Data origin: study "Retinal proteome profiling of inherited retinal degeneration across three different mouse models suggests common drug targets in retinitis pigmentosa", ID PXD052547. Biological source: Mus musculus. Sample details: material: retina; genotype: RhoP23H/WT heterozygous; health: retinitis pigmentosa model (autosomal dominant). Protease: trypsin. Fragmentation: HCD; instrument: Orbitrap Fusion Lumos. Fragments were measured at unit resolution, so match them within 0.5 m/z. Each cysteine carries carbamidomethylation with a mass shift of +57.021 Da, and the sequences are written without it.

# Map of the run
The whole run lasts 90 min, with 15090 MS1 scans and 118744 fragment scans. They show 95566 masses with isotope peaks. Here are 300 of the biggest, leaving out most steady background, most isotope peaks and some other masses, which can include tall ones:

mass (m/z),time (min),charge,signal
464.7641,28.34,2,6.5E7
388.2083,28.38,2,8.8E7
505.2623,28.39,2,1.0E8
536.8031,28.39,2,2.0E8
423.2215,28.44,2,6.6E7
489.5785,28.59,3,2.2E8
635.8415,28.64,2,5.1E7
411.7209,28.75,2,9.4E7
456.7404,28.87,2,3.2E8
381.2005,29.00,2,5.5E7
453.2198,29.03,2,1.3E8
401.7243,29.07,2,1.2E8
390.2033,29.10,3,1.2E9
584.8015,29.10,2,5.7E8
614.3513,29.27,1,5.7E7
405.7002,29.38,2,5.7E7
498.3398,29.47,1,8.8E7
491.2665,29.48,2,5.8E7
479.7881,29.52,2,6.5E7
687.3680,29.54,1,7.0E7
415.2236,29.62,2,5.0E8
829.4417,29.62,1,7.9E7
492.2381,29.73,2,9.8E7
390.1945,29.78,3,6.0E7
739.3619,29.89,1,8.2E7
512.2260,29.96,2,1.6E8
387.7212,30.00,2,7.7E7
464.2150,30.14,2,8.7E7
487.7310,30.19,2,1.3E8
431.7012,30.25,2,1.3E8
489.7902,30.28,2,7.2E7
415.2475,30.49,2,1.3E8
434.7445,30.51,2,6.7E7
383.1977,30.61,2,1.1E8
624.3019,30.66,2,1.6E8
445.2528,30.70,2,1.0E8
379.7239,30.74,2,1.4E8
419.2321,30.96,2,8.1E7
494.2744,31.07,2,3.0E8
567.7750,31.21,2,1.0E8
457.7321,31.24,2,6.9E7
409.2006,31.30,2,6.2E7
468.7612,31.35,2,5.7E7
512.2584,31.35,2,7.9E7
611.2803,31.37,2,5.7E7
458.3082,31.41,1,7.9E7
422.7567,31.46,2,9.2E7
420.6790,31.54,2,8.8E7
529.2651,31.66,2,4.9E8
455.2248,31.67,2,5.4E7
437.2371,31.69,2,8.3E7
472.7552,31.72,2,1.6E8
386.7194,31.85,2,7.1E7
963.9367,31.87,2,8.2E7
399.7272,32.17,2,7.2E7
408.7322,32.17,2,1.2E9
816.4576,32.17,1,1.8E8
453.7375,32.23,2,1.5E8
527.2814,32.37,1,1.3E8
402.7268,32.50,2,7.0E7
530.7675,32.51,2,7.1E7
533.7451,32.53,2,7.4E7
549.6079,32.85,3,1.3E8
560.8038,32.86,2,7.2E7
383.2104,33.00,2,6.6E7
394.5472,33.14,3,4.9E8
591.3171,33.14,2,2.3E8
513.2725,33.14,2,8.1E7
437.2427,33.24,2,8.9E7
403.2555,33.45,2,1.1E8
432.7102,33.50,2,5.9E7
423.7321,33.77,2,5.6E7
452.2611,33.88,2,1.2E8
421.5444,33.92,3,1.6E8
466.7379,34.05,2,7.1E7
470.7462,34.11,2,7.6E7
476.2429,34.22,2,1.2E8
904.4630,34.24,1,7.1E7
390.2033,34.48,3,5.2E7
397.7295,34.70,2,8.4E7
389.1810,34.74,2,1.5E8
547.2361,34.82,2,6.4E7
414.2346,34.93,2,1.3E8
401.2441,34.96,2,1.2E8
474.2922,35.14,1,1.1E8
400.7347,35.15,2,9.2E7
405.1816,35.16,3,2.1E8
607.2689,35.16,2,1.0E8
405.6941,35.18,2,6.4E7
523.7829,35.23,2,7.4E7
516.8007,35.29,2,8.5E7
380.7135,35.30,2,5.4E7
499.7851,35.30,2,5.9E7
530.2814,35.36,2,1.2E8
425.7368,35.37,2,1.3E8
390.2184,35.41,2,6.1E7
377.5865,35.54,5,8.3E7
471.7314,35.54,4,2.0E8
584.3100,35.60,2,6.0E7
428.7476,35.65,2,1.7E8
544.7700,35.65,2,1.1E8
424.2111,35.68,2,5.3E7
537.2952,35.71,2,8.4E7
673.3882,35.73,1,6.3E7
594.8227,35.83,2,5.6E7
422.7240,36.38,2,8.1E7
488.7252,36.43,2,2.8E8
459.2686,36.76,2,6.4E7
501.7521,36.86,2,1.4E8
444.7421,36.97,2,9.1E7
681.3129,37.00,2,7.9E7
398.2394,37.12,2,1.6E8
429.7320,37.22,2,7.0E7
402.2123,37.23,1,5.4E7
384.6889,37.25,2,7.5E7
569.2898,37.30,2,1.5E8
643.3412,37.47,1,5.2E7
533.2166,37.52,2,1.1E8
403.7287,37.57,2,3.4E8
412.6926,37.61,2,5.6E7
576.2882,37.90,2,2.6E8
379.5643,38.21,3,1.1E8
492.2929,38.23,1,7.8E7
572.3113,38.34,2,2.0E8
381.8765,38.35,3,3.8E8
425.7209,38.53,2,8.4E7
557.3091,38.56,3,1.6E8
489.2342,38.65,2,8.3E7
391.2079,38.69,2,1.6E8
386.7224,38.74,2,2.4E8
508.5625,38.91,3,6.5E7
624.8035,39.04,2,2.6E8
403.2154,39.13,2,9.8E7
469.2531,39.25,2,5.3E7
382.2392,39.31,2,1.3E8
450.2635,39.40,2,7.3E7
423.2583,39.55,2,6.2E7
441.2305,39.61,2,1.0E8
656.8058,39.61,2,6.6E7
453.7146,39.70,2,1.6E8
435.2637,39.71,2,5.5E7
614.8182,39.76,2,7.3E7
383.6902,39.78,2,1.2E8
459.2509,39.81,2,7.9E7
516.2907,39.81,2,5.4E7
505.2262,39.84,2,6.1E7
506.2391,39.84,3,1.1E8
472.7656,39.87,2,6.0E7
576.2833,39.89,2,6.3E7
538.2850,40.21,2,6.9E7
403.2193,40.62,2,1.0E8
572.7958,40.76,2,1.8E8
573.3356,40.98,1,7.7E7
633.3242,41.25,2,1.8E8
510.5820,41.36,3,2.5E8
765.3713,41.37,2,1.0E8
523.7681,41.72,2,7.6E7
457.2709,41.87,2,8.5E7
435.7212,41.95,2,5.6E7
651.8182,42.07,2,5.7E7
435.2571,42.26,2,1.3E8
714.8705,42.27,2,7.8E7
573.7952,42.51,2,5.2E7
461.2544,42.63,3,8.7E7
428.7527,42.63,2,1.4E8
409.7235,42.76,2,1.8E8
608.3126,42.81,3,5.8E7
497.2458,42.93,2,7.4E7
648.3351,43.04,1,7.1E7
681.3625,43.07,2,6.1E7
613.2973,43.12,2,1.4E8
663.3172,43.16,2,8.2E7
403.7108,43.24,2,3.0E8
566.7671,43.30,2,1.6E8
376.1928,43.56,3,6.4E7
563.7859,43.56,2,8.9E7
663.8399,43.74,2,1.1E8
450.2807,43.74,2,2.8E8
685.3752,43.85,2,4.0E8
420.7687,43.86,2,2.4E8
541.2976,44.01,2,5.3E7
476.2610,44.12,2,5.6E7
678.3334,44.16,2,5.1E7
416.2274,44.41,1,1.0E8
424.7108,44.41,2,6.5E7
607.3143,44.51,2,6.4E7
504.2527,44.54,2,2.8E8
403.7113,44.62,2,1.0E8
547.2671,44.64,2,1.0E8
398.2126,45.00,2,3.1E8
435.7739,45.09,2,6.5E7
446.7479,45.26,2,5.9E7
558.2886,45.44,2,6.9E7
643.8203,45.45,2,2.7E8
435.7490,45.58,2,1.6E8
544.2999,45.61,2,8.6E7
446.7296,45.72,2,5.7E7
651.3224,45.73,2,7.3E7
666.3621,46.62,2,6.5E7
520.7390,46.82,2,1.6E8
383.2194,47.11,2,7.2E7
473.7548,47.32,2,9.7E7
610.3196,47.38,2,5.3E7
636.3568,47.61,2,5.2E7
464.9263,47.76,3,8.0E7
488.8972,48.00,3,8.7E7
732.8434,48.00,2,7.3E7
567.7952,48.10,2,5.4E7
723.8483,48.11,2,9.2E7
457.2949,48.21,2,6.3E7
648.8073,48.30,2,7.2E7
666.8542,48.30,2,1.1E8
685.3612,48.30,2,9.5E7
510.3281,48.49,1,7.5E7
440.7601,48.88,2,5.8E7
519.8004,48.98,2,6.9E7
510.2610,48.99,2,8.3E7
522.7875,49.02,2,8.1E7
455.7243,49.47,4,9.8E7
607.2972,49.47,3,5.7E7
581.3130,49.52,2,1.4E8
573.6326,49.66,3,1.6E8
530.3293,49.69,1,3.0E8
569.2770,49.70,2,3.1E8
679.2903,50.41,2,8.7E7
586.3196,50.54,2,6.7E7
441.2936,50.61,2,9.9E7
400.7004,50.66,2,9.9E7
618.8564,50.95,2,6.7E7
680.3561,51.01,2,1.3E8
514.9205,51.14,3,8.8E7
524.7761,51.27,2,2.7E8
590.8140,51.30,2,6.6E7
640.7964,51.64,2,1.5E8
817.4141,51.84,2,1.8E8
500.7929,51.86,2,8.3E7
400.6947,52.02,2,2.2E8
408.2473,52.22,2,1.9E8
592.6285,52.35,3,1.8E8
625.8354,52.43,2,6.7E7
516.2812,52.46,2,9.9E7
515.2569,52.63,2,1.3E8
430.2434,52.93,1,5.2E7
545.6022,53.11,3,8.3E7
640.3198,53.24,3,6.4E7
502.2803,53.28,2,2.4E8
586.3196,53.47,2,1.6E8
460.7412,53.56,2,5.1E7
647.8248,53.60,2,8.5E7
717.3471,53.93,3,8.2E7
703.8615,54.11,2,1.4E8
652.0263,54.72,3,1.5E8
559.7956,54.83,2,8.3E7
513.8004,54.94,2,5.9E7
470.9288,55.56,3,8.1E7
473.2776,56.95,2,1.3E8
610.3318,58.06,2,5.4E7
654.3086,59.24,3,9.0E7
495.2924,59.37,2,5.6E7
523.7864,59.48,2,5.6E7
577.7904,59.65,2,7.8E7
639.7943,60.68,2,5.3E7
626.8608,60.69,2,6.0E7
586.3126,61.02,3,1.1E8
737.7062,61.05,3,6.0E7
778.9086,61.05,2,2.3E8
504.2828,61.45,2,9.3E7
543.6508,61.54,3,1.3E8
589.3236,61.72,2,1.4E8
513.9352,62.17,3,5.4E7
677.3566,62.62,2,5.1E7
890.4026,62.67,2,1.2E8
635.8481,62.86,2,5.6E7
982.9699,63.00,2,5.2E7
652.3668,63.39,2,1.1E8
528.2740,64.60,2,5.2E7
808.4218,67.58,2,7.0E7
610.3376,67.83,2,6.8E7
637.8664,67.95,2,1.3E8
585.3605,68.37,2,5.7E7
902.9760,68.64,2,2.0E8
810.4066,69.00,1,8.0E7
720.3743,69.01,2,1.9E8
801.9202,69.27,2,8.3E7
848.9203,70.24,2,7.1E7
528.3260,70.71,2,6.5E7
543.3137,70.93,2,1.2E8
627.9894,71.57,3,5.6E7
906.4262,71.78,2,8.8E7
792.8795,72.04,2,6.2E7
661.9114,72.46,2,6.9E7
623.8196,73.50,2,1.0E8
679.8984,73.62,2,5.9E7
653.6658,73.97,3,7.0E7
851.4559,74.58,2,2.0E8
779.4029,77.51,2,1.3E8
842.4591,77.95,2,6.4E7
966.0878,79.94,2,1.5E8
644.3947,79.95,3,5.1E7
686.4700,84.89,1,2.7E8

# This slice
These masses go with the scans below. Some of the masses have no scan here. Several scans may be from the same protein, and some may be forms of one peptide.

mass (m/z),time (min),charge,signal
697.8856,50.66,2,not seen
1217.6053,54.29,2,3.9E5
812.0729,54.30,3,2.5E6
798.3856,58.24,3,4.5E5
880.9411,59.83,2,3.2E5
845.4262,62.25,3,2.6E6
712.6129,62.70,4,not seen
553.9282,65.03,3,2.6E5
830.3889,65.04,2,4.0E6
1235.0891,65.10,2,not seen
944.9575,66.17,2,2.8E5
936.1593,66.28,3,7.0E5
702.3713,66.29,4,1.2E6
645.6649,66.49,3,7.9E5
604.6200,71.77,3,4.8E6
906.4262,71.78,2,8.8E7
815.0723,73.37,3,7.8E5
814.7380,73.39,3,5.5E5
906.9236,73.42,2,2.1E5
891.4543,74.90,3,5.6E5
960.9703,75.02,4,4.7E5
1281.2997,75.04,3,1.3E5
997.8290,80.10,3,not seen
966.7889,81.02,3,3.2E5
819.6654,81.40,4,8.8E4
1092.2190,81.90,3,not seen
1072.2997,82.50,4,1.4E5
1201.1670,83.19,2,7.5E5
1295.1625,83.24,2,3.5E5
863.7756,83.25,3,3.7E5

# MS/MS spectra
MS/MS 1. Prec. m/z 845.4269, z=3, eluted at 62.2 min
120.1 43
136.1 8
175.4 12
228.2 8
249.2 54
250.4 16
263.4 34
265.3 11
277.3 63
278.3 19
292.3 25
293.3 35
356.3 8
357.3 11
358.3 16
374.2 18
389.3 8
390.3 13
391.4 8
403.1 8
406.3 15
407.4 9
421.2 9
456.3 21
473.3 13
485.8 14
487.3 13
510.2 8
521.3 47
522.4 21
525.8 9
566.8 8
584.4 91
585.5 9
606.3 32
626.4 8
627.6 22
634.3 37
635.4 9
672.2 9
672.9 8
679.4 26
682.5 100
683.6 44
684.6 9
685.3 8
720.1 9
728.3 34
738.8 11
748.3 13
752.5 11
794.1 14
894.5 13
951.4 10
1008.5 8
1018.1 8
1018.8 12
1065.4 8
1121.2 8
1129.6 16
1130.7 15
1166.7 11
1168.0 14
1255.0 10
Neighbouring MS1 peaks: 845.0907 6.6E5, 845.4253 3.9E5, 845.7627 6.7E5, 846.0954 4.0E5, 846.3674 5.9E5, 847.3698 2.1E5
Best candidate: FEEDIINSMSN[Deamidated]SPATSKPPVTLR, favoured, 75%; or FEEDIIN[Deamidated]SMSNSPATSKPPVTLR, outside chance, 5%
Source protein: Poly(rC)-binding protein 3 (Pcbp3, P57722)
Interpreted peaks under the best match: y6 = 682.5, b2 = 277.3, a2 = 249.2, b4 = 521.3, y6 M+1 = 683.6, imm. F = 120.1, b5 = 634.3, y5(2+) = 293.3, y14(2+) = 728.3, y12(2+) = 627.6, b4 M+1 = 522.4, y21(2+) = 1129.6, b3 = 406.3, y15(2+) = 794.1, y17(2+) = 894.5, b10 or y11 = 1166.7, y18(2+) = 951.4, y19(3+) = 672.2, b5 M+1 = 635.4, y5 = 585.5, y20(2+) = 1065.4, y3 = 389.3

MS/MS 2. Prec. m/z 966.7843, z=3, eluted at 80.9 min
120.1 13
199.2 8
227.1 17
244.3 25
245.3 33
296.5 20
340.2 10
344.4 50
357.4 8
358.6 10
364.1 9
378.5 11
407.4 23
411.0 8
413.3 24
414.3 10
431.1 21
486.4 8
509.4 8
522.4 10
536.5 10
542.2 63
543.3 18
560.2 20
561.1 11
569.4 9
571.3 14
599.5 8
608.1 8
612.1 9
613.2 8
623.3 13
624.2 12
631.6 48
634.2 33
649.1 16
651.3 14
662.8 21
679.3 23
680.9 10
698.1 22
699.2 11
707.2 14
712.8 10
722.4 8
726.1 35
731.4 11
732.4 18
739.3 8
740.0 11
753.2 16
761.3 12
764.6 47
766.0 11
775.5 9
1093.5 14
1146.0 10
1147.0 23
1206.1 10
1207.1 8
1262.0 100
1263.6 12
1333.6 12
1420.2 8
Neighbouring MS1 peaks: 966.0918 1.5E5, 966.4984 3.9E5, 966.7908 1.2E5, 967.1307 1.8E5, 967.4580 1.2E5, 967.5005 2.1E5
Best candidate: RLSLES[Phospho]EGANEGATAAPELSALEEAFR, uncertain, 55%; or RLS[Phospho]LESEGANEGATAAPELSALEEAFR, outside chance, 30%
Source protein: Tubulin polymerization-promoting protein (Tppp, Q7TQD2)
Interpreted peaks under the best match: y11(2+) = 631.6, y6 = 764.6, b11(2+) or y5-NH3 = 634.2, b13(2+) = 698.1, y14(2+) = 753.2, b13-H3PO4(2+) = 649.1, y5 = 651.3, imm. F = 120.1, b3-NH3 = 340.2, y23-H2O(2+) = 1206.1, y4 = 522.4, b10(2+) = 569.4, b3 = 357.4, b5 = 599.5, y9-H2O(2+) = 509.4, b14-H2O(2+) = 739.3

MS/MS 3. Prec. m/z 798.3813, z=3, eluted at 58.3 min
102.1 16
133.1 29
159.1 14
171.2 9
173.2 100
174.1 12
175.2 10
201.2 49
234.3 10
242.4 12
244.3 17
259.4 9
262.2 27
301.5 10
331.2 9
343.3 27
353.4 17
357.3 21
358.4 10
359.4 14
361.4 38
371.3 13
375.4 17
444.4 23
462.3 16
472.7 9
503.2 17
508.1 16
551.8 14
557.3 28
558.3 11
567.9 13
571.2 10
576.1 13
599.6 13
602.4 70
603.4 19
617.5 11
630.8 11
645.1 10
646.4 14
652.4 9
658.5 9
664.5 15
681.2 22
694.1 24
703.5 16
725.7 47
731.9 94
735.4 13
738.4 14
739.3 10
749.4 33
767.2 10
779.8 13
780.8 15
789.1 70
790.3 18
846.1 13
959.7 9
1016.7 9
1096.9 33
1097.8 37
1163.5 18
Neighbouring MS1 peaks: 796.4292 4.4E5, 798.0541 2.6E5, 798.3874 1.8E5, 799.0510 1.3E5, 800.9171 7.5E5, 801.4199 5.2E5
Best candidate: SICTLQITDTTGSHQ[Deamidated]FPAMQR, probable, 95%
Source protein: GTP-binding protein Di-Ras2 (Diras2, Q5PR73)
Interpreted peaks: a2 = 173.2, y19(3+) = 731.9, y5 = 602.4, y14(2+) = 789.1, b2 = 201.2, b3 = 361.4, y6 = 749.4, y19(2+) = 1096.9, b5-H2O = 557.3, y5 M+1 = 603.4, y6(2+) = 375.4, b6 = 703.5, b4 = 462.3, y9(2+) = 551.8, b12(2+) = 646.4, y15(2+) = 846.1, y11(2+) = 630.8, b5-H2O M+1 = 558.3

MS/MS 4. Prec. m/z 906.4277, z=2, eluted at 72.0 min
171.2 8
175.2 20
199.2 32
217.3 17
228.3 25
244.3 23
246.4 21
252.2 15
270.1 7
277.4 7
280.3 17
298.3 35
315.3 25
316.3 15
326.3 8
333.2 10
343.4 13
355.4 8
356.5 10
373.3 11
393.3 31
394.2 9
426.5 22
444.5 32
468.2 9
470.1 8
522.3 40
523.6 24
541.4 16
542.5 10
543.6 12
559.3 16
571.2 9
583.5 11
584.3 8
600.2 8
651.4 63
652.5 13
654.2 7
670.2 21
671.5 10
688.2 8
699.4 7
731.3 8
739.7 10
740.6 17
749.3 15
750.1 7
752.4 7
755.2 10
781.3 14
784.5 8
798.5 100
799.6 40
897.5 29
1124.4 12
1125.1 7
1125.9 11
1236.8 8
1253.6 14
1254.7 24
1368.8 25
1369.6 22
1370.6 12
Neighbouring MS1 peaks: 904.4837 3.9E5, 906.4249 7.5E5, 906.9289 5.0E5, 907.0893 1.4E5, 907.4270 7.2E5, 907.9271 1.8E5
Best candidate: ESVQDENLVFEEFAR, secure, 99%
Source protein: S-arrestin (Sag, P20443)
Interpreted peaks: y6 = 798.5, y5 = 651.4, y6 M+1 = 799.6, y4 = 522.3, b3-H2O = 298.3, b4 = 444.5, b2-H2O = 199.2, y3 = 393.3, y2-H2O = 228.3, y11 = 1368.8, y11 M+1 = 1369.6, y2 = 246.4, y1 = 175.2, b2 = 217.3, b5 = 559.3, b5-H2O = 541.4, b3 = 316.3, y10 = 1253.6, y5 M+1 = 652.5, b6-NH3 = 671.5, y3 M+1 = 394.2, b7-H2O = 784.5, y10-NH3 = 1236.8

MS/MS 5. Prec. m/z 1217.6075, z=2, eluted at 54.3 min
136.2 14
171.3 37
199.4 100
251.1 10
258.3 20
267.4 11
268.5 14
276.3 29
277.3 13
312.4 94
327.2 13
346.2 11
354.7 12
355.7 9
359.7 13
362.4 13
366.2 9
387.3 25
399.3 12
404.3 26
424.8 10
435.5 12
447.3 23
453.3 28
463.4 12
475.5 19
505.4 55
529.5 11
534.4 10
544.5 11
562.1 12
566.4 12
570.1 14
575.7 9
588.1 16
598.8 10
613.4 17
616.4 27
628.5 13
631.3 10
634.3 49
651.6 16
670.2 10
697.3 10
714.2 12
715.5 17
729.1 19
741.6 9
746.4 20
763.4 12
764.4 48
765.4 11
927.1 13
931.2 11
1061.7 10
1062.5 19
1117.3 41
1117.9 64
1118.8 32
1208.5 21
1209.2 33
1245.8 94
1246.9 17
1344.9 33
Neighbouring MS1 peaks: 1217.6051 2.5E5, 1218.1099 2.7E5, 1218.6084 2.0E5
Best candidate: VVLYSSDYYVKPVASEETQEK, secure, 99%
Source protein: S-arrestin (Sag, P20443)
Interpreted peaks: b2 = 199.4, b3 = 312.4, y11 = 1245.8, y10 = 1117.9, y4 = 505.4, y5 = 634.3, b7 = 764.4, a2 = 171.3, y12 = 1344.9, y10 M+1 = 1118.8, y2 = 276.3, y5-H2O = 616.4, y3 = 404.3, y3-NH3 = 387.3, b7-H2O or y6-NH3 = 746.4, y2-H2O = 258.3, b4 = 475.5, y11 M+1 = 1246.9, imm. Y = 136.2, y6 = 763.4, b5-H2O = 544.5, b7 M+1 = 765.4, a5 = 534.4

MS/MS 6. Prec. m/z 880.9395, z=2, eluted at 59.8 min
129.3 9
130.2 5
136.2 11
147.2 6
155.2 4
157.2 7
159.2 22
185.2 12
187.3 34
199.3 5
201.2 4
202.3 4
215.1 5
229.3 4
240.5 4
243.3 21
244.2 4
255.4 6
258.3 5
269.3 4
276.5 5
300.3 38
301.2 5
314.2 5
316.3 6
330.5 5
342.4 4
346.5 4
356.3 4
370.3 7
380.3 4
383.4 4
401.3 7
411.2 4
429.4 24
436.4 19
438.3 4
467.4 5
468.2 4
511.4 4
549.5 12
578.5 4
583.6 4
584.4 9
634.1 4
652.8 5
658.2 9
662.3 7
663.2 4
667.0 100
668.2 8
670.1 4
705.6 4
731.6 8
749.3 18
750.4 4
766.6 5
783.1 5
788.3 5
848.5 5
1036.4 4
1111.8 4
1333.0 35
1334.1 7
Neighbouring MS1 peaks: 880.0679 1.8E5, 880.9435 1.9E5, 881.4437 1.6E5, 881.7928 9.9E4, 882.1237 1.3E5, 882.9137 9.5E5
Best candidate: SVLEPGNSEVSLICEK, secure, 99%
Source protein: RNA-binding protein Ro60 (RO60, O08848)
Interpreted peaks: y12(2+) = 667.0, b3 = 300.3, y12 = 1333.0, b2 = 187.3, b4 = 429.4, a2 = 159.2, y3 = 436.4, y6 = 749.3, y4 = 549.5, y12-H2O(2+) = 658.2, y1-H2O = 129.3, y5 = 662.3, y12 M+1 = 1334.1, a4 = 401.3, y1 = 147.2, y2 = 276.5, b8-H2O = 766.6, y7 = 848.5, y2-H2O = 258.3, b6 = 583.6, y6 M+1 = 750.4, b4-H2O = 411.2

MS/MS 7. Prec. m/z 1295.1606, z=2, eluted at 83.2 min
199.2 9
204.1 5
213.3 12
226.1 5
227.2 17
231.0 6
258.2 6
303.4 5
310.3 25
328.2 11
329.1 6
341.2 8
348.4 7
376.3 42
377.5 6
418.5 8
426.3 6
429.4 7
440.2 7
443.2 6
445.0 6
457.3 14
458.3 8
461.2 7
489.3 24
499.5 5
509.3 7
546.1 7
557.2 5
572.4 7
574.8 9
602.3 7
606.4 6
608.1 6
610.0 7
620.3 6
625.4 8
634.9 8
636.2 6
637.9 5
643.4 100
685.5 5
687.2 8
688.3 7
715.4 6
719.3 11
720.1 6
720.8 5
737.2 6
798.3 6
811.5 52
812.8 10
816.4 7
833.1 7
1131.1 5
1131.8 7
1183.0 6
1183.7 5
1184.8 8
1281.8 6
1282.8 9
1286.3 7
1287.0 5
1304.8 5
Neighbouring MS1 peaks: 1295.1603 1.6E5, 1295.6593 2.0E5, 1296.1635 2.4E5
Best candidate: LLTFPDYLPCSVMLQPAPQDVGK, secure, 99%
Source protein: S-arrestin (Sag, P20443)
Interpreted peaks: y6 = 643.4, y8 = 811.5, b3-H2O = 310.3, b2 = 227.2, b4-H2O = 457.3, b3 = 328.2, a2 = 199.2, y12 = 1282.8, y6-H2O = 625.4, b5 = 572.4, y20(2+) = 1131.8, prec-H2O(2+) = 1286.3, y11 = 1183.7, y13(2+) = 685.5, y2 = 204.1, y3 = 303.4

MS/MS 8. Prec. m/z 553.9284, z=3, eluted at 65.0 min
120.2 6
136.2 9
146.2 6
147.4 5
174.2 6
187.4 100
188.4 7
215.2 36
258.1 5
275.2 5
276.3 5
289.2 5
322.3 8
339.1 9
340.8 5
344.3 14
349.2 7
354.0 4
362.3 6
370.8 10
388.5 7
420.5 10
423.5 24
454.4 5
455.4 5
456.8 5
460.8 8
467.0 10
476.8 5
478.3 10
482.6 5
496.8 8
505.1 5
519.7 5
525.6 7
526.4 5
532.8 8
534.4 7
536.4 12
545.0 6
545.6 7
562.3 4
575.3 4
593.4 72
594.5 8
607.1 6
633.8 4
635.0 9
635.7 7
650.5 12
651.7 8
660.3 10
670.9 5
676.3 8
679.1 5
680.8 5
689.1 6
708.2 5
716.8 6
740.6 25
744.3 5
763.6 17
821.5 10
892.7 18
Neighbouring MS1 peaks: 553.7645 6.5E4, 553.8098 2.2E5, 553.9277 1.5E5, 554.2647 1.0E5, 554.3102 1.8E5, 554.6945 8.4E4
Best candidate: YGQEDIDVM[Oxidation]GLTFR, secure, 99%
Source protein: S-arrestin (Sag, P20443)
Interpreted peaks: y5 or b5 = 593.4, y6 = 740.6, y3 = 423.5, y4 = 536.4, y6(2+) = 370.8, y7(2+) = 420.5, b7 = 821.5, imm. Y = 136.2, b8(2+) = 460.8, y2 = 322.3, b3 = 349.2, imm. F = 120.2

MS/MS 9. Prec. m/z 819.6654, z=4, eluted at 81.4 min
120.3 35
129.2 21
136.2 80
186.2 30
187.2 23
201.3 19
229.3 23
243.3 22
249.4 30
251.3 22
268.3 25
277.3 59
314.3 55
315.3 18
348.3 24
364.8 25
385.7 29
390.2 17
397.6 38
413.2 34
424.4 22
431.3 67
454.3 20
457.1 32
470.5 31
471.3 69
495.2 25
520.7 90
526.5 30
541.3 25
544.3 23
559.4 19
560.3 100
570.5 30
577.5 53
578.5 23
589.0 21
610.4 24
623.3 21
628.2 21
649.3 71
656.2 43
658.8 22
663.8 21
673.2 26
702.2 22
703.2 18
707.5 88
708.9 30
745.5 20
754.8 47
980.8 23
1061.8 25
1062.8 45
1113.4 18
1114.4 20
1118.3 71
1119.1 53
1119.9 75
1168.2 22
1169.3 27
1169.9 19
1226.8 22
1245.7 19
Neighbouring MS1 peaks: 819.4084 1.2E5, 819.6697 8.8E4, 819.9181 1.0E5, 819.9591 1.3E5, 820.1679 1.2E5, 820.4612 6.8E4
Best candidate: VSVEQIANVVLYSSDYYVKPVASEETQEK isolated at M+1, uncertain, 50%; or VSVEQ[Deamidated]IANVVLYSSDYYVKPVASEETQEK, outside chance, 30%; or VSVEQIAN[Deamidated]VVLYSSDYYVKPVASEETQEK, outside chance, 5%
Source protein: S-arrestin (Sag, P20443)
Interpreted peaks under the best match: imm. Y = 136.2, b6 = 656.2, y12(2+) = 673.2, b3-H2O = 268.3, y17(2+) = 980.8, y20(2+) = 1168.2, y11(2+) = 623.3, b14(2+) = 745.5, y10(2+) = 559.4, y11 = 1245.7

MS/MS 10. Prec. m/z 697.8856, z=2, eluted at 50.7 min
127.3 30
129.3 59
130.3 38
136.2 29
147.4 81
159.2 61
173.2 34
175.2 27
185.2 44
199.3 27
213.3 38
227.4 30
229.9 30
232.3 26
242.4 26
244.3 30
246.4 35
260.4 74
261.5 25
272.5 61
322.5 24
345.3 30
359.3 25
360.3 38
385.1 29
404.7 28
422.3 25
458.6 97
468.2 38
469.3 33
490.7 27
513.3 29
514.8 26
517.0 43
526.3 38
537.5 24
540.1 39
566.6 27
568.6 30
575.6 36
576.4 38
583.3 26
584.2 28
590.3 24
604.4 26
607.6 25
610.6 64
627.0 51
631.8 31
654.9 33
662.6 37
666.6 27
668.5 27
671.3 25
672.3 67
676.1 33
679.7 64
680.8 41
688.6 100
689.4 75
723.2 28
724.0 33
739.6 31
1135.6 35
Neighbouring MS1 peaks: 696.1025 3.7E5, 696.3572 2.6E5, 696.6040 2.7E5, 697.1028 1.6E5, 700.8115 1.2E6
Best candidate: AASDQHIVDVVLK, secure, 99%
Source protein: Collagen alpha-2(IX) chain (Col9a2, Q07643)
Interpreted peaks: y4 = 458.6, y1 = 147.4, y2 = 260.4, y6 = 672.3, b6 = 610.6, y1-H2O = 129.3, y11(2+) = 627.0, y9(2+) = 526.3, y12(2+) = 662.6, b11 = 1135.6, b4 = 345.3, y2-H2O = 242.4, y3 = 359.3

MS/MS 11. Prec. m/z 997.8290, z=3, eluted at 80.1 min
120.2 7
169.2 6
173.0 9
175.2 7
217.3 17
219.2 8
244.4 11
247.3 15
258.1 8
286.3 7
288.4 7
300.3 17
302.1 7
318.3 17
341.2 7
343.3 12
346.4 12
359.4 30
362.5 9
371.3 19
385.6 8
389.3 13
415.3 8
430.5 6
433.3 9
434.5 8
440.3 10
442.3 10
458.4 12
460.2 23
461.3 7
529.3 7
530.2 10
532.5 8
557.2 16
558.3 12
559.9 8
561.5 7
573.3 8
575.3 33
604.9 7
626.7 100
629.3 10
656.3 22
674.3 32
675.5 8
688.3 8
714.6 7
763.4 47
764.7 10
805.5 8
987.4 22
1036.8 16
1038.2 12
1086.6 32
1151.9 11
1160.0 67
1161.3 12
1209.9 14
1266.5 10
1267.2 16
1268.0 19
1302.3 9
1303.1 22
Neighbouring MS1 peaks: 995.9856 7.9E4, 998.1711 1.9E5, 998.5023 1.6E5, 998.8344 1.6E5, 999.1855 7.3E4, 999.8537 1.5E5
Best candidate: TDTAADVFVVFTDNETFAGQVHPAVALR, secure, 99%
Source protein: RNA-binding protein Ro60 (RO60, O08848)
Interpreted peaks: y6 = 626.7, y21(2+) = 1160.0, y7 = 763.4, b6 = 575.3, b7 = 674.3, y3 = 359.4, b5 = 460.2, b7-H2O = 656.3, y18(2+) = 987.4, b4-H2O = 371.3, b24(2+) = 1268.0, b3 = 318.3, b3-H2O = 300.3, b2 = 217.3, b6-H2O = 557.2, y19(2+) = 1036.8, b4 = 389.3, y4 = 458.4, b5-H2O = 442.3, y4-H2O = 440.3, y24(2+) = 1302.3, y11(2+) = 559.9, y15(2+) = 805.5, b7 M+1 = 675.5, y1 = 175.2, b5 M+1 = 461.3, y3-H2O = 341.2, y2 = 288.4, imm. F = 120.2, y5 = 529.3

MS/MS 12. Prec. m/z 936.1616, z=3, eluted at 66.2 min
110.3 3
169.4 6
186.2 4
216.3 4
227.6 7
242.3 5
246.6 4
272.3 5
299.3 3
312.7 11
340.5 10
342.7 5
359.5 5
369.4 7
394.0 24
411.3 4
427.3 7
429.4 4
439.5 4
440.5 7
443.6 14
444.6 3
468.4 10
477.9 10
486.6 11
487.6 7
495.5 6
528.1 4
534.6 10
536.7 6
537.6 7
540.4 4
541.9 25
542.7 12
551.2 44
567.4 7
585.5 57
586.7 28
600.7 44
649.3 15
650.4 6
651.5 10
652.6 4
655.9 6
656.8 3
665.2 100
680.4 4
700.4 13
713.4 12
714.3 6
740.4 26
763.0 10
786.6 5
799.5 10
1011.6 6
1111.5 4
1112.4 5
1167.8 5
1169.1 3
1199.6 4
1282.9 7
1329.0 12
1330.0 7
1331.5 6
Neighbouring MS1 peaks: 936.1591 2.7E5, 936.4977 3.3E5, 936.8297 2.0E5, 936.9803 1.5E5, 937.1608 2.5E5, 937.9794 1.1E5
Best candidate: RDYVDHVSQVEPVDGVVLVDPELVK, secure, 99%
Source protein: S-arrestin (Sag, P20443)
Interpreted peaks: b11(2+) = 665.2, y5 = 585.5, b9(2+) = 551.2, b10(2+) = 600.7, y14(2+) = 740.4, b6(2+) = 394.0, b5 = 649.3, b7(2+) = 443.6, y6 = 700.4, b12(2+) = 713.4, b8(2+) = 486.6, b4 = 534.6, b13(2+) = 763.0, b8-H2O(2+) = 477.9, y7 = 799.5, y5-H2O = 567.4, y12 = 1282.9, b5 M+1 = 650.4, y9 = 1011.6, b6 = 786.6, b2 = 272.3, y11 = 1167.8, y3 = 359.5, b10 = 1199.6, imm. H = 110.3

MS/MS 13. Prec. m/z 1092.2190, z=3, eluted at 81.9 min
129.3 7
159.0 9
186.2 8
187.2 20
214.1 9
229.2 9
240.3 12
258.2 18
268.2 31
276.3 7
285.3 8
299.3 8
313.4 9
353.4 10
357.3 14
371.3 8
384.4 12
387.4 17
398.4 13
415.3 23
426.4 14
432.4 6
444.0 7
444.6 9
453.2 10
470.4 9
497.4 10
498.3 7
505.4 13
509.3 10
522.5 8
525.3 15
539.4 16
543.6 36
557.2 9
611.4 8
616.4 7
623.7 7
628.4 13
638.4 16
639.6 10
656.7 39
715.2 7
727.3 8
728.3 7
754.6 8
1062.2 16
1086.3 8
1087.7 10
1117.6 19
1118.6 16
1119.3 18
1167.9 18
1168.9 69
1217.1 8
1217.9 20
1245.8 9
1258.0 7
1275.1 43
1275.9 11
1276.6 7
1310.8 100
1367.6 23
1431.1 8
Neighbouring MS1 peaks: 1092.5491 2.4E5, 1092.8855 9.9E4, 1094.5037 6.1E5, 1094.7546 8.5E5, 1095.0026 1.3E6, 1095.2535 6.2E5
Against scan 5, the neutral mass is about 840.43 Da heavier. Shared peaks include scan 5's y2, y4, y10 and y11.
Best candidate: VSVEQIANVVLYSSDYYVKPVASEETQEK, secure, 99%
Source protein: S-arrestin (Sag, P20443)
Interpreted peaks: y22(2+) = 1275.1, b6 = 656.7, b5 = 543.6, b3-H2O = 268.2, b4 = 415.3, b2 = 187.2, y21(2+) = 1217.9, y10 = 1117.6, y2-H2O or a3 = 258.2, b6-H2O = 638.4, y18(2+) = 1062.2, b5-H2O = 525.3, a6 = 628.4, y4 = 505.4, y11 = 1245.8, prec-H2O(3+) = 1086.3, b7 = 727.3, y13(2+) = 754.6, y25(2+) = 1431.1, y5-H2O = 616.4, y11(2+) = 623.7, y2 = 276.3, y1-H2O = 129.3

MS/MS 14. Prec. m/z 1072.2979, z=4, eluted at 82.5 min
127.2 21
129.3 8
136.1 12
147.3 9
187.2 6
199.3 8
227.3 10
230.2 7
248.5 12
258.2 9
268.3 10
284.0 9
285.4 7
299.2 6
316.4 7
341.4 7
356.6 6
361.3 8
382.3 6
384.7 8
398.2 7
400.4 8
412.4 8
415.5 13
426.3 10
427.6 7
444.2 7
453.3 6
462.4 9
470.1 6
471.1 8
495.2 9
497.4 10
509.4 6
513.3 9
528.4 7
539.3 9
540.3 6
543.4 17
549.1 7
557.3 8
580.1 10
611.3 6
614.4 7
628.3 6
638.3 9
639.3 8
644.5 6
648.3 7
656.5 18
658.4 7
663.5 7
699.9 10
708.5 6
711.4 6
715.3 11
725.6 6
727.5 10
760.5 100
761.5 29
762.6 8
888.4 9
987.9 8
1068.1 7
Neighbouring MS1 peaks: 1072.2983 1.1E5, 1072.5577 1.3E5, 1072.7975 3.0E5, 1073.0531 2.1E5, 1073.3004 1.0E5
Best candidate: VSVEQIANVVLYSSDYYVKPVASEETQEK[Carbamyl]VQPNSTLTK, outside chance, 35%
Source protein: S-arrestin (Sag, P20443), if the peptide is right
Interpreted peaks: y7 = 760.5, y7 M+1 = 761.5, b6 = 656.5, b5 = 543.4, b4 = 415.5, y10(2+) = 580.1, b7 = 727.5, b3-H2O = 268.3, a3 = 258.2, y4 = 462.4, y1 = 147.3, b9(2+) = 471.1, y1-H2O = 129.3, y3 = 361.3, y6 = 663.5, y2-H2O = 230.2, y11(2+) = 644.5, b2 = 187.2, y12(2+) = 708.5

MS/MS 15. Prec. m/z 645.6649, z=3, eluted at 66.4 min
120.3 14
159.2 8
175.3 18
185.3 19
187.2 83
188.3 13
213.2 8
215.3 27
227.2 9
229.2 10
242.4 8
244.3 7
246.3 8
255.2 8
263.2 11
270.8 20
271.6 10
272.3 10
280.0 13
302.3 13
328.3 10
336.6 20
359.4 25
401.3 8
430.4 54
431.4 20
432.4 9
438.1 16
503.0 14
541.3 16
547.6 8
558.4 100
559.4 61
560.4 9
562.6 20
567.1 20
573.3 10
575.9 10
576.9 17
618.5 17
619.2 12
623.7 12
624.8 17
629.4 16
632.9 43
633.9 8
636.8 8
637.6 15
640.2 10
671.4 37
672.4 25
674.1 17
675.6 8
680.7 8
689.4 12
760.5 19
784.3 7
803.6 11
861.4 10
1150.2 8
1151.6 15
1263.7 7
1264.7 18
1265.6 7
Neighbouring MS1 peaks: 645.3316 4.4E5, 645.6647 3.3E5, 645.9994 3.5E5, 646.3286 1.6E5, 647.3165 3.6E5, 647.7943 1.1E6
Best candidate: TLDSWRDEFLIQASPR isolated at M+1, outside chance, 35%; or TLDSWR[Deamidated]DEFLIQASPR, outside chance, 20%
Source protein: Ras-related protein Rab-7a (Rab7a, P51150), if the peptide is right
Interpreted peaks under the best match: y5 = 558.4, a2 = 187.2, y4 = 430.4, y6 = 671.4, b2 = 215.3, y3 = 359.4, y6(2+) = 336.6, b9-H2O(2+) = 567.1, y4 M+1 = 431.4, y1 = 175.3, b7(2+) = 438.1, imm. F = 120.3, a3 = 302.3, y5(2+) = 280.0, b10-H2O(2+) = 623.7, y2 = 272.3, b9(2+) = 575.9, imm. W = 159.2, b10 = 1263.7

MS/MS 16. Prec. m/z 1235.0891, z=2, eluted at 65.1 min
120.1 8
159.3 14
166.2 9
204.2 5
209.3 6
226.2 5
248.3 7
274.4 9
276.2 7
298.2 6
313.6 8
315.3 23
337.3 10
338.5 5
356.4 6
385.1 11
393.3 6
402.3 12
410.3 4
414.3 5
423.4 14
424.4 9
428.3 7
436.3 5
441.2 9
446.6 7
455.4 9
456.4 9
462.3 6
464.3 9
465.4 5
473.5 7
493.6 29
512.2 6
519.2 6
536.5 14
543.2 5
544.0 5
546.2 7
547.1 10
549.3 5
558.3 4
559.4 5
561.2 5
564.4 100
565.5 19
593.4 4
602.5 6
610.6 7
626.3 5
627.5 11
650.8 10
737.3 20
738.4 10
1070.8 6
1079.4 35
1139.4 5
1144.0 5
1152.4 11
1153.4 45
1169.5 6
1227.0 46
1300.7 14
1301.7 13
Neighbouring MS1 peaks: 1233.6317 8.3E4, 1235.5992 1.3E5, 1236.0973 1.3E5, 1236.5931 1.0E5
Best candidate: KVQHAPPEMGPQPSAEASWQFF, probable, 90%
Source protein: S-arrestin (Sag, P20443)
Interpreted peaks: b5 = 564.4, prec-NH3(2+) = 1227.0, b20(2+) = 1079.4, b4 = 493.6, b5 M+1 = 565.5, a5 = 536.5, b12 = 1300.7, y3-H2O = 423.4, imm. W = 159.3, b12 M+1 = 1301.7, y4 = 627.5, y1 = 166.2, y3 = 441.2, imm. F = 120.1, b3 = 356.4, y10 = 1169.5

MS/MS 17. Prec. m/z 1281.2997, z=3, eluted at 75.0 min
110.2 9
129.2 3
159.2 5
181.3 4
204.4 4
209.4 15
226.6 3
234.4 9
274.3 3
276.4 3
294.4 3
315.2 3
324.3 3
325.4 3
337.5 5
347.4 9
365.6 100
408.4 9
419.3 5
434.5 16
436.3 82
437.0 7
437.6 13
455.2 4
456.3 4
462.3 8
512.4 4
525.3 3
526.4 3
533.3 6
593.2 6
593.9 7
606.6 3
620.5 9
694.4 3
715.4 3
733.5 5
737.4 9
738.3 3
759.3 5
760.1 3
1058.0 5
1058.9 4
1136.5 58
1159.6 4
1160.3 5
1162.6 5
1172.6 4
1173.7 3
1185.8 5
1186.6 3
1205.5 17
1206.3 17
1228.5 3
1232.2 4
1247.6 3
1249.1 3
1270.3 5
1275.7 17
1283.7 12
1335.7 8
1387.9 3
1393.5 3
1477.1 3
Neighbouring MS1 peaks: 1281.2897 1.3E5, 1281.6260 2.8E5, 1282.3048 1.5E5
Best candidate: VQHAPPEMGPQPSAEASWQFFMSDKPLNLSVSLSK isolated at M+1, favoured, 80%; or VQHAPPEMGPQPSAEASWQ[Deamidated]FFMSDKPLNLSVSLSK, outside chance, 10%
Source protein: S-arrestin (Sag, P20443)
Interpreted peaks under the best match: b3 = 365.6, b4 = 436.3, y33(3+) = 1205.5, y4 = 434.5, y12-NH3 = 1283.7, y3 = 347.4, y2 = 234.4, imm. H = 110.2, y6 = 620.5, a4 = 408.4, b7 = 759.3, imm. W = 159.2, a3 = 337.5, y11 = 1185.8, y7 = 733.5, y10 = 1058.0, b4-NH3 = 419.3, b11 = 1172.6, y1-H2O = 129.2, b11 M+1 = 1173.7, y14(2+) = 760.1, y13 = 1387.9, y11 M+1 = 1186.6

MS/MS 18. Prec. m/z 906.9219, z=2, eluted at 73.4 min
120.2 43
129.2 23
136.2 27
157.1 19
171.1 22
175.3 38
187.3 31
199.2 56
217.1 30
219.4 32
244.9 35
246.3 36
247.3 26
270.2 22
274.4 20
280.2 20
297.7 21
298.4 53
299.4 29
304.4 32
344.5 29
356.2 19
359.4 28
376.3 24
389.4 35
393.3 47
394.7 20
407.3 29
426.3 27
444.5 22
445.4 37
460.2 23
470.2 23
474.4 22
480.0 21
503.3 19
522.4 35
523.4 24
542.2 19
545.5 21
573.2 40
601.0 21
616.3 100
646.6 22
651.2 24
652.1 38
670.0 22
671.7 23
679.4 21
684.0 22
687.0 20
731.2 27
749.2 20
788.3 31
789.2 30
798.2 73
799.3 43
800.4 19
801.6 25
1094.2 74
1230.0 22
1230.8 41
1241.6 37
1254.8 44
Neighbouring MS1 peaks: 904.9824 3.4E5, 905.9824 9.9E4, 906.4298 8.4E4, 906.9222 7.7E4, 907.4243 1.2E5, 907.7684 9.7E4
Relative to scan 4, this peptide measures about 0.99 Da heavier. Recurring here: scan 4's b2, b4, y1, y2, y3, y4, y5 and y6.
Best candidate: ESVQDEN[Deamidated]LVFEEFAR, probable, 85%; or ESVQDENLVFEEFAR isolated at M+1, outside chance, 5%
Source protein: S-arrestin (Sag, P20443)
Interpreted peaks under the best match: y6 = 798.2, b2-H2O = 199.2, b3-H2O = 298.4, y3 = 393.3, y10 = 1254.8, y6 M+1 = 799.3, imm. F = 120.2, y1 = 175.3, y2 = 246.3, y4 = 522.4, b2 = 217.1, b4-H2O = 426.3, y3-NH3 = 376.3, y5 = 651.2, b4 = 444.5, y1-H2O = 157.1, b5-NH3 = 542.2

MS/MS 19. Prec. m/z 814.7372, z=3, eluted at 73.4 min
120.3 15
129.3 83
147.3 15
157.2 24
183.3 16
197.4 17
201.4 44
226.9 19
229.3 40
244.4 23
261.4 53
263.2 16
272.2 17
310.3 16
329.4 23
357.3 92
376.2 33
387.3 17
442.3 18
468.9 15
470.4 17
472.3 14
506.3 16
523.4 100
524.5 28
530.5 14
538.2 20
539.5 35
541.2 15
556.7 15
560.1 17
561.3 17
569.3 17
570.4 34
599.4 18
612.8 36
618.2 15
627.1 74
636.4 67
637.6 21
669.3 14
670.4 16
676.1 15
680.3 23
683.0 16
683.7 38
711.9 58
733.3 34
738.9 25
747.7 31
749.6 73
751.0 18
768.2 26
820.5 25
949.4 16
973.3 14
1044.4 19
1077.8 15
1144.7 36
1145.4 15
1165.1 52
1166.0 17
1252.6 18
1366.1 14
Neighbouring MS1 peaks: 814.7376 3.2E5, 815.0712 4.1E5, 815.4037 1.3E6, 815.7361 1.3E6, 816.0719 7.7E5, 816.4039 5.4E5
Best candidate: IDQLECDHQLIQEALIFDNK, secure, 99%
Source protein: Alpha-actinin-1 (Actn1, Q7TPR4)
Interpreted peaks: y4 = 523.4, b3 = 357.3, y1-H2O = 129.3, b10(2+) = 627.1, y6 = 749.6, y5 = 636.4, y2 = 261.4, y19(2+) = 1165.1, b2 = 229.3, b11(2+) = 683.7, y9(2+) = 539.5, b9(2+) = 570.4, y3 = 376.2, b12(2+) = 747.7, y4 M+1 = 524.5, y7 = 820.5, b5 = 599.4, a4 = 442.3, b10 = 1252.6, b4 = 470.4, y4-NH3 or b8(2+) = 506.3, y1 = 147.3

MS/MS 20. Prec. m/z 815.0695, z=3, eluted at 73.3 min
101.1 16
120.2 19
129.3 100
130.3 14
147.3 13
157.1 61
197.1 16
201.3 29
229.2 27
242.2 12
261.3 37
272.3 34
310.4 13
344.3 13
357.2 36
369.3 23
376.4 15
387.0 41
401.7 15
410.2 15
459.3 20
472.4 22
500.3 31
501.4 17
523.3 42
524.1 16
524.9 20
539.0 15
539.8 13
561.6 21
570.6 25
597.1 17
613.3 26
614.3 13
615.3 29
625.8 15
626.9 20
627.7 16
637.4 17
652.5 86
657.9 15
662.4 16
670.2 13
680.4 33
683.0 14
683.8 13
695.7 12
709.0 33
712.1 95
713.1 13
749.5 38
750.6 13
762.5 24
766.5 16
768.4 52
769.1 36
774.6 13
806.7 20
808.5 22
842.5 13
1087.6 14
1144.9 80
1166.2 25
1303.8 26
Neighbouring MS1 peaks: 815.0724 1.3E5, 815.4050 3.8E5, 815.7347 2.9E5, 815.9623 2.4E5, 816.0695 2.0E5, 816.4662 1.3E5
Best candidate: IDQLECDHQLIQEALIFDNK isolated at M+1, probable, 85%
Source protein: Alpha-actinin-1 (Actn1, Q7TPR4)
Interpreted peaks: y1-H2O = 129.3, y11(2+) = 652.5, y4 = 523.3, y6 = 749.5, y2 = 261.3, b3 = 357.2, b2 = 229.2, y11 = 1303.8, b9(2+) = 570.6, b10(2+) = 626.9, imm. F = 120.2, y3 = 376.4, y1 = 147.3, y6 M+1 = 750.6, y14(2+) = 842.5

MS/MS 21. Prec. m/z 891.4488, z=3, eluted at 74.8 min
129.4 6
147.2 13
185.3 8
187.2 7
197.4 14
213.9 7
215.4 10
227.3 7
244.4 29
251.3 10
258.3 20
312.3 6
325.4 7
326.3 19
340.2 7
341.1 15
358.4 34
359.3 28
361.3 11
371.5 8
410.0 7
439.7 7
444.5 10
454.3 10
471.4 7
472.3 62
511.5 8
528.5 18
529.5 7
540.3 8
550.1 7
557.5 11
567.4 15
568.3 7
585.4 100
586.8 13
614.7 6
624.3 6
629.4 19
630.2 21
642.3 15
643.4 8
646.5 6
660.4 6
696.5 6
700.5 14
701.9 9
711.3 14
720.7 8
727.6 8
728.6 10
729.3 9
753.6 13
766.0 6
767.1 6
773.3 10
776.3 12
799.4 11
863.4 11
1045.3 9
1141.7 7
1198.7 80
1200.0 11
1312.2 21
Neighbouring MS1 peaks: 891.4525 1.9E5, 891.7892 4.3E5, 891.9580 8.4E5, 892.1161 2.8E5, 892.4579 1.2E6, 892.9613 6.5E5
Relative to scan 12, this peptide measures about 134.14 Da lighter. Recurring here: scan 12's y5, y6 and y7. Shifted by that mass, divided by the ion's charge: scan 12's b12(2+) to 646.5 (b11(2+) here).
Best candidate: DYVDHVSQVEPVDGVVLVDPELVK with a sodium ion in place of a proton (+21.982 Da); the site is not settled, probable, 90%
Source protein: S-arrestin (Sag, P20443)
Interpreted peaks: y5 = 585.4, b5 = 630.2, y5-H2O = 567.4, y12(2+) = 642.3, y6 = 700.5, b6-H2O = 711.3, y1 = 147.2, b13(2+) = 753.6, y7 = 799.4, b6 = 729.3, y20(3+) = 727.6, y4-NH3 = 471.4, b11(2+) = 646.5, y21(3+) = 766.0

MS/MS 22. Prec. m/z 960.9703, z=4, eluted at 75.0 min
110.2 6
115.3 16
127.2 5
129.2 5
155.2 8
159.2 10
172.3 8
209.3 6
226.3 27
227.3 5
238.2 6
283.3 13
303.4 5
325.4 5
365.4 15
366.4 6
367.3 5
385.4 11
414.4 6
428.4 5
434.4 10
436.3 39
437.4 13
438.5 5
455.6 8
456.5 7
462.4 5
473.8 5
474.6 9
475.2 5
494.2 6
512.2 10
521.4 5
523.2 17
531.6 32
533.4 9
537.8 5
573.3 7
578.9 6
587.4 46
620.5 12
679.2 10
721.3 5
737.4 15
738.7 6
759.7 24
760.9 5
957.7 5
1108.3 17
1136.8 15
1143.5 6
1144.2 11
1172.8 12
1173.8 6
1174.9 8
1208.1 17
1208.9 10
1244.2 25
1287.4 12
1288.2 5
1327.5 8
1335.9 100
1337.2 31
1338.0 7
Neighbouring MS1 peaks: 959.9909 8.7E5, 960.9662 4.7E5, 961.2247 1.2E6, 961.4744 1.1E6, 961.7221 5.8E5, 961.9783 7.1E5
Best candidate: VQHAPPEMGPQPSAEASWQFFMSDKPLNLSVSLSK, probable, 90%
Source protein: S-arrestin (Sag, P20443)
Interpreted peaks: b4 = 436.3, b7 = 759.7, b10(2+) = 523.2, b31(3+) = 1136.8, b3 = 365.4, b4 M+1 = 437.4, y6 = 620.5, b11 = 1172.8, y4 = 434.4, imm. W = 159.2, b13(2+) = 679.2, y5 or b5 = 533.4, b9(2+) = 474.6, b11 M+1 = 1173.8, imm. H = 110.2, y20(2+) = 1143.5, b7 M+1 = 760.9, y1-H2O = 129.2

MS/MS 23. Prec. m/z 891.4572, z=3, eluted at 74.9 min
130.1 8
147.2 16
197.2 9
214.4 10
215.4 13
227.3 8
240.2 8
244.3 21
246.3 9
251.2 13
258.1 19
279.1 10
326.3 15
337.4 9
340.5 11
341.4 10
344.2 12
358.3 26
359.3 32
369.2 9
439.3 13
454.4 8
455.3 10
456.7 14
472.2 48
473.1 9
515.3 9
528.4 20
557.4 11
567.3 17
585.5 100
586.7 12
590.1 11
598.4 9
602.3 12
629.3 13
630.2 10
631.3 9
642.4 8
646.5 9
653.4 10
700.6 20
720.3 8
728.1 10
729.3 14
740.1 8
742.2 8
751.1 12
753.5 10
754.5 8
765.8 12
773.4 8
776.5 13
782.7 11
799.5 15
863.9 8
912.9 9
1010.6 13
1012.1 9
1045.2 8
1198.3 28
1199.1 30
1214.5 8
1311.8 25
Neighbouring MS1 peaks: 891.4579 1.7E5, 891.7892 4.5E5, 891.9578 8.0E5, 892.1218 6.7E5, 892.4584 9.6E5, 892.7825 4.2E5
Same precursor as scan 21 and at about the same time. A modification may sit on another residue here, which would move the fragments between the two sites. Shared peaks include that scan's b11(2+), b13(2+), y1, y5, y6, y7 and y12(2+).
Best candidate: DYVDHVSQVEPVDGVVLVDPELVK with a sodium ion in place of a proton (+21.982 Da); the site is not settled, probable, 90%
Source protein: S-arrestin (Sag, P20443)
Interpreted peaks: y5 = 585.5, y3 = 359.3, y6 = 700.6, y1 = 147.2, y7 = 799.5, a2 = 251.2, b13(2+) = 753.5, b2 = 279.1, b11(2+) = 646.5, y8 = 912.9, y2 = 246.3, b4 = 515.3, y12(2+) = 642.4, y20(3+) = 720.3, b22(2+) = 1214.5, y1-NH3 = 130.1, y14(2+) = 740.1

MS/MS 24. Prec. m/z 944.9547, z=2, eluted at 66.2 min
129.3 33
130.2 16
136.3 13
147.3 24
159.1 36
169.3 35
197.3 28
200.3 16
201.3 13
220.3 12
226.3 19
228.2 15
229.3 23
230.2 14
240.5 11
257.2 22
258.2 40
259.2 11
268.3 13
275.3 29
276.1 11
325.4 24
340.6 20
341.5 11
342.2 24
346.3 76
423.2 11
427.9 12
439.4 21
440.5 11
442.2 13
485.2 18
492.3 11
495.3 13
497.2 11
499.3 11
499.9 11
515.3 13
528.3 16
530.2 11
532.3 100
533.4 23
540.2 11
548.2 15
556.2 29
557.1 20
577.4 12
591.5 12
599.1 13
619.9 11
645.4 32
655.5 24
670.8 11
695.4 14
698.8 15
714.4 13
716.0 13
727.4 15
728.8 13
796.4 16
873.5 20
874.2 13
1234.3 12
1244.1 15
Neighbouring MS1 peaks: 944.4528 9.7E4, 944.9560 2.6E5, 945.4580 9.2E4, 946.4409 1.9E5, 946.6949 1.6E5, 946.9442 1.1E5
Best candidate: VPAGNTDCSLPMIWAQK isolated at M+1, uncertain, 45%; or VPAGN[Deamidated]TDCSLPMIWAQK, outside chance, 30%
Source protein: RNA-binding protein Ro60 (RO60, O08848), if the peptide is right
Interpreted peaks under the best match: y4 = 532.3, y3 = 346.3, y2-NH3 = 258.2, imm. W = 159.1, a2 = 169.3, y1-H2O = 129.3, y5 = 645.4, y2 = 275.3, b2 = 197.3, b7 = 655.5, y1 = 147.3, b4 = 325.4, y4 M+1 = 533.4, y2-H2O = 257.2, b5 = 439.4, y7 = 873.5, b3 = 268.3, b6 = 540.2, a3 = 240.5

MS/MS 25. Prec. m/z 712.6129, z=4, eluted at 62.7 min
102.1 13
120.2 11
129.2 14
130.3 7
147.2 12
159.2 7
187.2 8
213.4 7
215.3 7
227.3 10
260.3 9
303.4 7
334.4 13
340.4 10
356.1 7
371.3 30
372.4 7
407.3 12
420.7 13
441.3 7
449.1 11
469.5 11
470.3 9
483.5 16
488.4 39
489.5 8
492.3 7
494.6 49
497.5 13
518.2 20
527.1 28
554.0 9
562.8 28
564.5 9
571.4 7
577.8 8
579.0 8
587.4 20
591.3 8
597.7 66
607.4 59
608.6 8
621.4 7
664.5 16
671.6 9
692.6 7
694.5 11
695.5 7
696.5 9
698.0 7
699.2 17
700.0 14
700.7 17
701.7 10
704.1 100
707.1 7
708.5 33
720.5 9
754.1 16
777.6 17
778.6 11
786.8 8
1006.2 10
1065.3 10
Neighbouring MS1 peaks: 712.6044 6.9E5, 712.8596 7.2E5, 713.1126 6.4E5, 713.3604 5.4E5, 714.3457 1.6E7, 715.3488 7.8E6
Best candidate: KIEPELEGSSAVTSHDSSTNGLISFIK isolated at M+1, probable, 90%; or HDPVDGRISERQFGGMLLAYSGVQSK, outside chance, 5%
Source protein: Glucose-6-phosphate isomerase (Gpi, P06745)
Interpreted peaks under the best match: y5 = 607.4, b3 = 371.3, y7 = 777.6, y1-H2O = 129.2, y1 = 147.2, y3 = 407.3, imm. F = 120.2, y7 M+1 = 778.6, y2 = 260.3, y6 = 720.5, b13(2+) = 671.6, y5 M+1 = 608.6, b3 M+1 = 372.4, b9(2+) = 492.3, b11(2+) = 571.4

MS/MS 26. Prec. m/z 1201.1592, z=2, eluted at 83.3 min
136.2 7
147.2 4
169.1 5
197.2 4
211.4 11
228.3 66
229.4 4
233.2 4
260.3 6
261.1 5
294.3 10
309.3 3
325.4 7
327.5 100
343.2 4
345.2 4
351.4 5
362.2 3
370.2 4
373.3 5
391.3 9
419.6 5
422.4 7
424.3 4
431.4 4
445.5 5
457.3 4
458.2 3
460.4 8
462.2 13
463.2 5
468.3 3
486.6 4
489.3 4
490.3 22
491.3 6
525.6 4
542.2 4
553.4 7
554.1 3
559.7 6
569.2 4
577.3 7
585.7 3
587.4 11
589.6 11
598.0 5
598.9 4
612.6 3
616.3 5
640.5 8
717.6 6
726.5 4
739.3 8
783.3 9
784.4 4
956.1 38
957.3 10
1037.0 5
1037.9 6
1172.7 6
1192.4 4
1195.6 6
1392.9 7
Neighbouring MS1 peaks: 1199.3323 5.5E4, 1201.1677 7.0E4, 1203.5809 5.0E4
Best candidate: VQVYPPVGAMSVLTQLQESLLK isolated at M+1, favoured, 80%
Source protein: S-arrestin (Sag, P20443), if the peptide is right
Interpreted peaks: b3 = 327.5, b2 = 228.3, y18(2+) = 956.1, b4 = 490.3, a4 = 462.2, b5 = 587.4, b2-NH3 = 211.4, y5 = 589.6, b7 = 783.3, y4 = 460.4, imm. Y = 136.2, b4 M+1 = 491.3, y6 = 717.6, y2 = 260.3, y10 = 1172.7, y19(2+) = 1037.9, y3 = 373.3, y1 = 147.2, b7 M+1 = 784.4, b3-H2O = 309.3

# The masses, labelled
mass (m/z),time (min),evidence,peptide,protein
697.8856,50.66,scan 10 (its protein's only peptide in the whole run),AASDQHIVDVVLK,Col9a2 (rests on one peptide)
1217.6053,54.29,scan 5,VVLYSSDYYVKPVASEETQEK,Sag
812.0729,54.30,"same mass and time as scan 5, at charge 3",VVLYSSDYYVKPVASEETQEK,Sag
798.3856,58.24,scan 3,SICTLQITDTTGSHQ[Deamidated]FPAMQR,Diras2
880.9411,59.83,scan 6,SVLEPGNSEVSLICEK,RO60
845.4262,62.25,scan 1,FEEDIINSMSN[Deamidated]SPATSKPPVTLR (site uncertain),Pcbp3
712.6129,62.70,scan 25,KIEPELEGSSAVTSHDSSTNGLISFIK isolated at M+1,Gpi
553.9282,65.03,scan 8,YGQEDIDVM[Oxidation]GLTFR,Sag
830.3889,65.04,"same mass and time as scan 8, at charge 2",YGQEDIDVM[Oxidation]GLTFR,Sag
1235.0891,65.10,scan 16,KVQHAPPEMGPQPSAEASWQFF,Sag
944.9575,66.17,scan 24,VPAGNTDCSLPMIWAQK isolated at M+1 (only a guess),"RO60, if the peptide is right"
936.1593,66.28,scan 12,RDYVDHVSQVEPVDGVVLVDPELVK,Sag
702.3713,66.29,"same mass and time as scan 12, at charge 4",RDYVDHVSQVEPVDGVVLVDPELVK,Sag
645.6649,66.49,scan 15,TLDSWRDEFLIQASPR isolated at M+1 (only a guess),"Rab7a, if the peptide is right"
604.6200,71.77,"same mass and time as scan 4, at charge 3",ESVQDENLVFEEFAR,Sag
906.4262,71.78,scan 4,ESVQDENLVFEEFAR,Sag
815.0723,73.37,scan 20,IDQLECDHQLIQEALIFDNK isolated at M+1,Actn1
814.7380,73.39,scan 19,IDQLECDHQLIQEALIFDNK,Actn1
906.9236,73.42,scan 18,ESVQDEN[Deamidated]LVFEEFAR (modification uncertain),Sag
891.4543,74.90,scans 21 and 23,"DYVDHVSQVEPVDGVVLVDPELVK, carrying a sodium ion in place of a proton (+21.982 Da) at an undetermined site",Sag
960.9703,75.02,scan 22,VQHAPPEMGPQPSAEASWQFFMSDKPLNLSVSLSK,Sag
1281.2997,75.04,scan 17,VQHAPPEMGPQPSAEASWQFFMSDKPLNLSVSLSK isolated at M+1 (modification uncertain),Sag
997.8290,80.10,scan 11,TDTAADVFVVFTDNETFAGQVHPAVALR,RO60
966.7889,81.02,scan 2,RLSLES[Phospho]EGANEGATAAPELSALEEAFR (site uncertain),Tppp
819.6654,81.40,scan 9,VSVEQIANVVLYSSDYYVKPVASEETQEK isolated at M+1 (modification uncertain),Sag
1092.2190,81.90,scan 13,VSVEQIANVVLYSSDYYVKPVASEETQEK,Sag
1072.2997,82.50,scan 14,VSVEQIANVVLYSSDYYVKPVASEETQEK[Carbamyl]VQPNSTLTK (only a guess),"Sag, if the peptide is right"
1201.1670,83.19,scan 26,VQVYPPVGAMSVLTQLQESLLK isolated at M+1 (uncertain),"Sag, if the peptide is right"
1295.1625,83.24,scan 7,LLTFPDYLPCSVMLQPAPQDVGK,Sag
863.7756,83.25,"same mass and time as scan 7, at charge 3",LLTFPDYLPCSVMLQPAPQDVGK,Sag

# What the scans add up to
- Scans 4, 5, 7, 8, 9, 12, 13, 16, 17, 18, 21, 22 and 23: 9 peptides of S-arrestin (Sag, P20443). These scans cover residues 30-54, 68-81, 120-142, 177-212, 240-268 and 367-381 of its 403 residues. Scans 14 and 26 may belong here too.
- Scans 6 and 11: 2 peptides of RNA-binding protein Ro60 (RO60, O08848). These scans cover residues 292-307 and 457-484 of its 538 residues. Scan 24 may belong here too.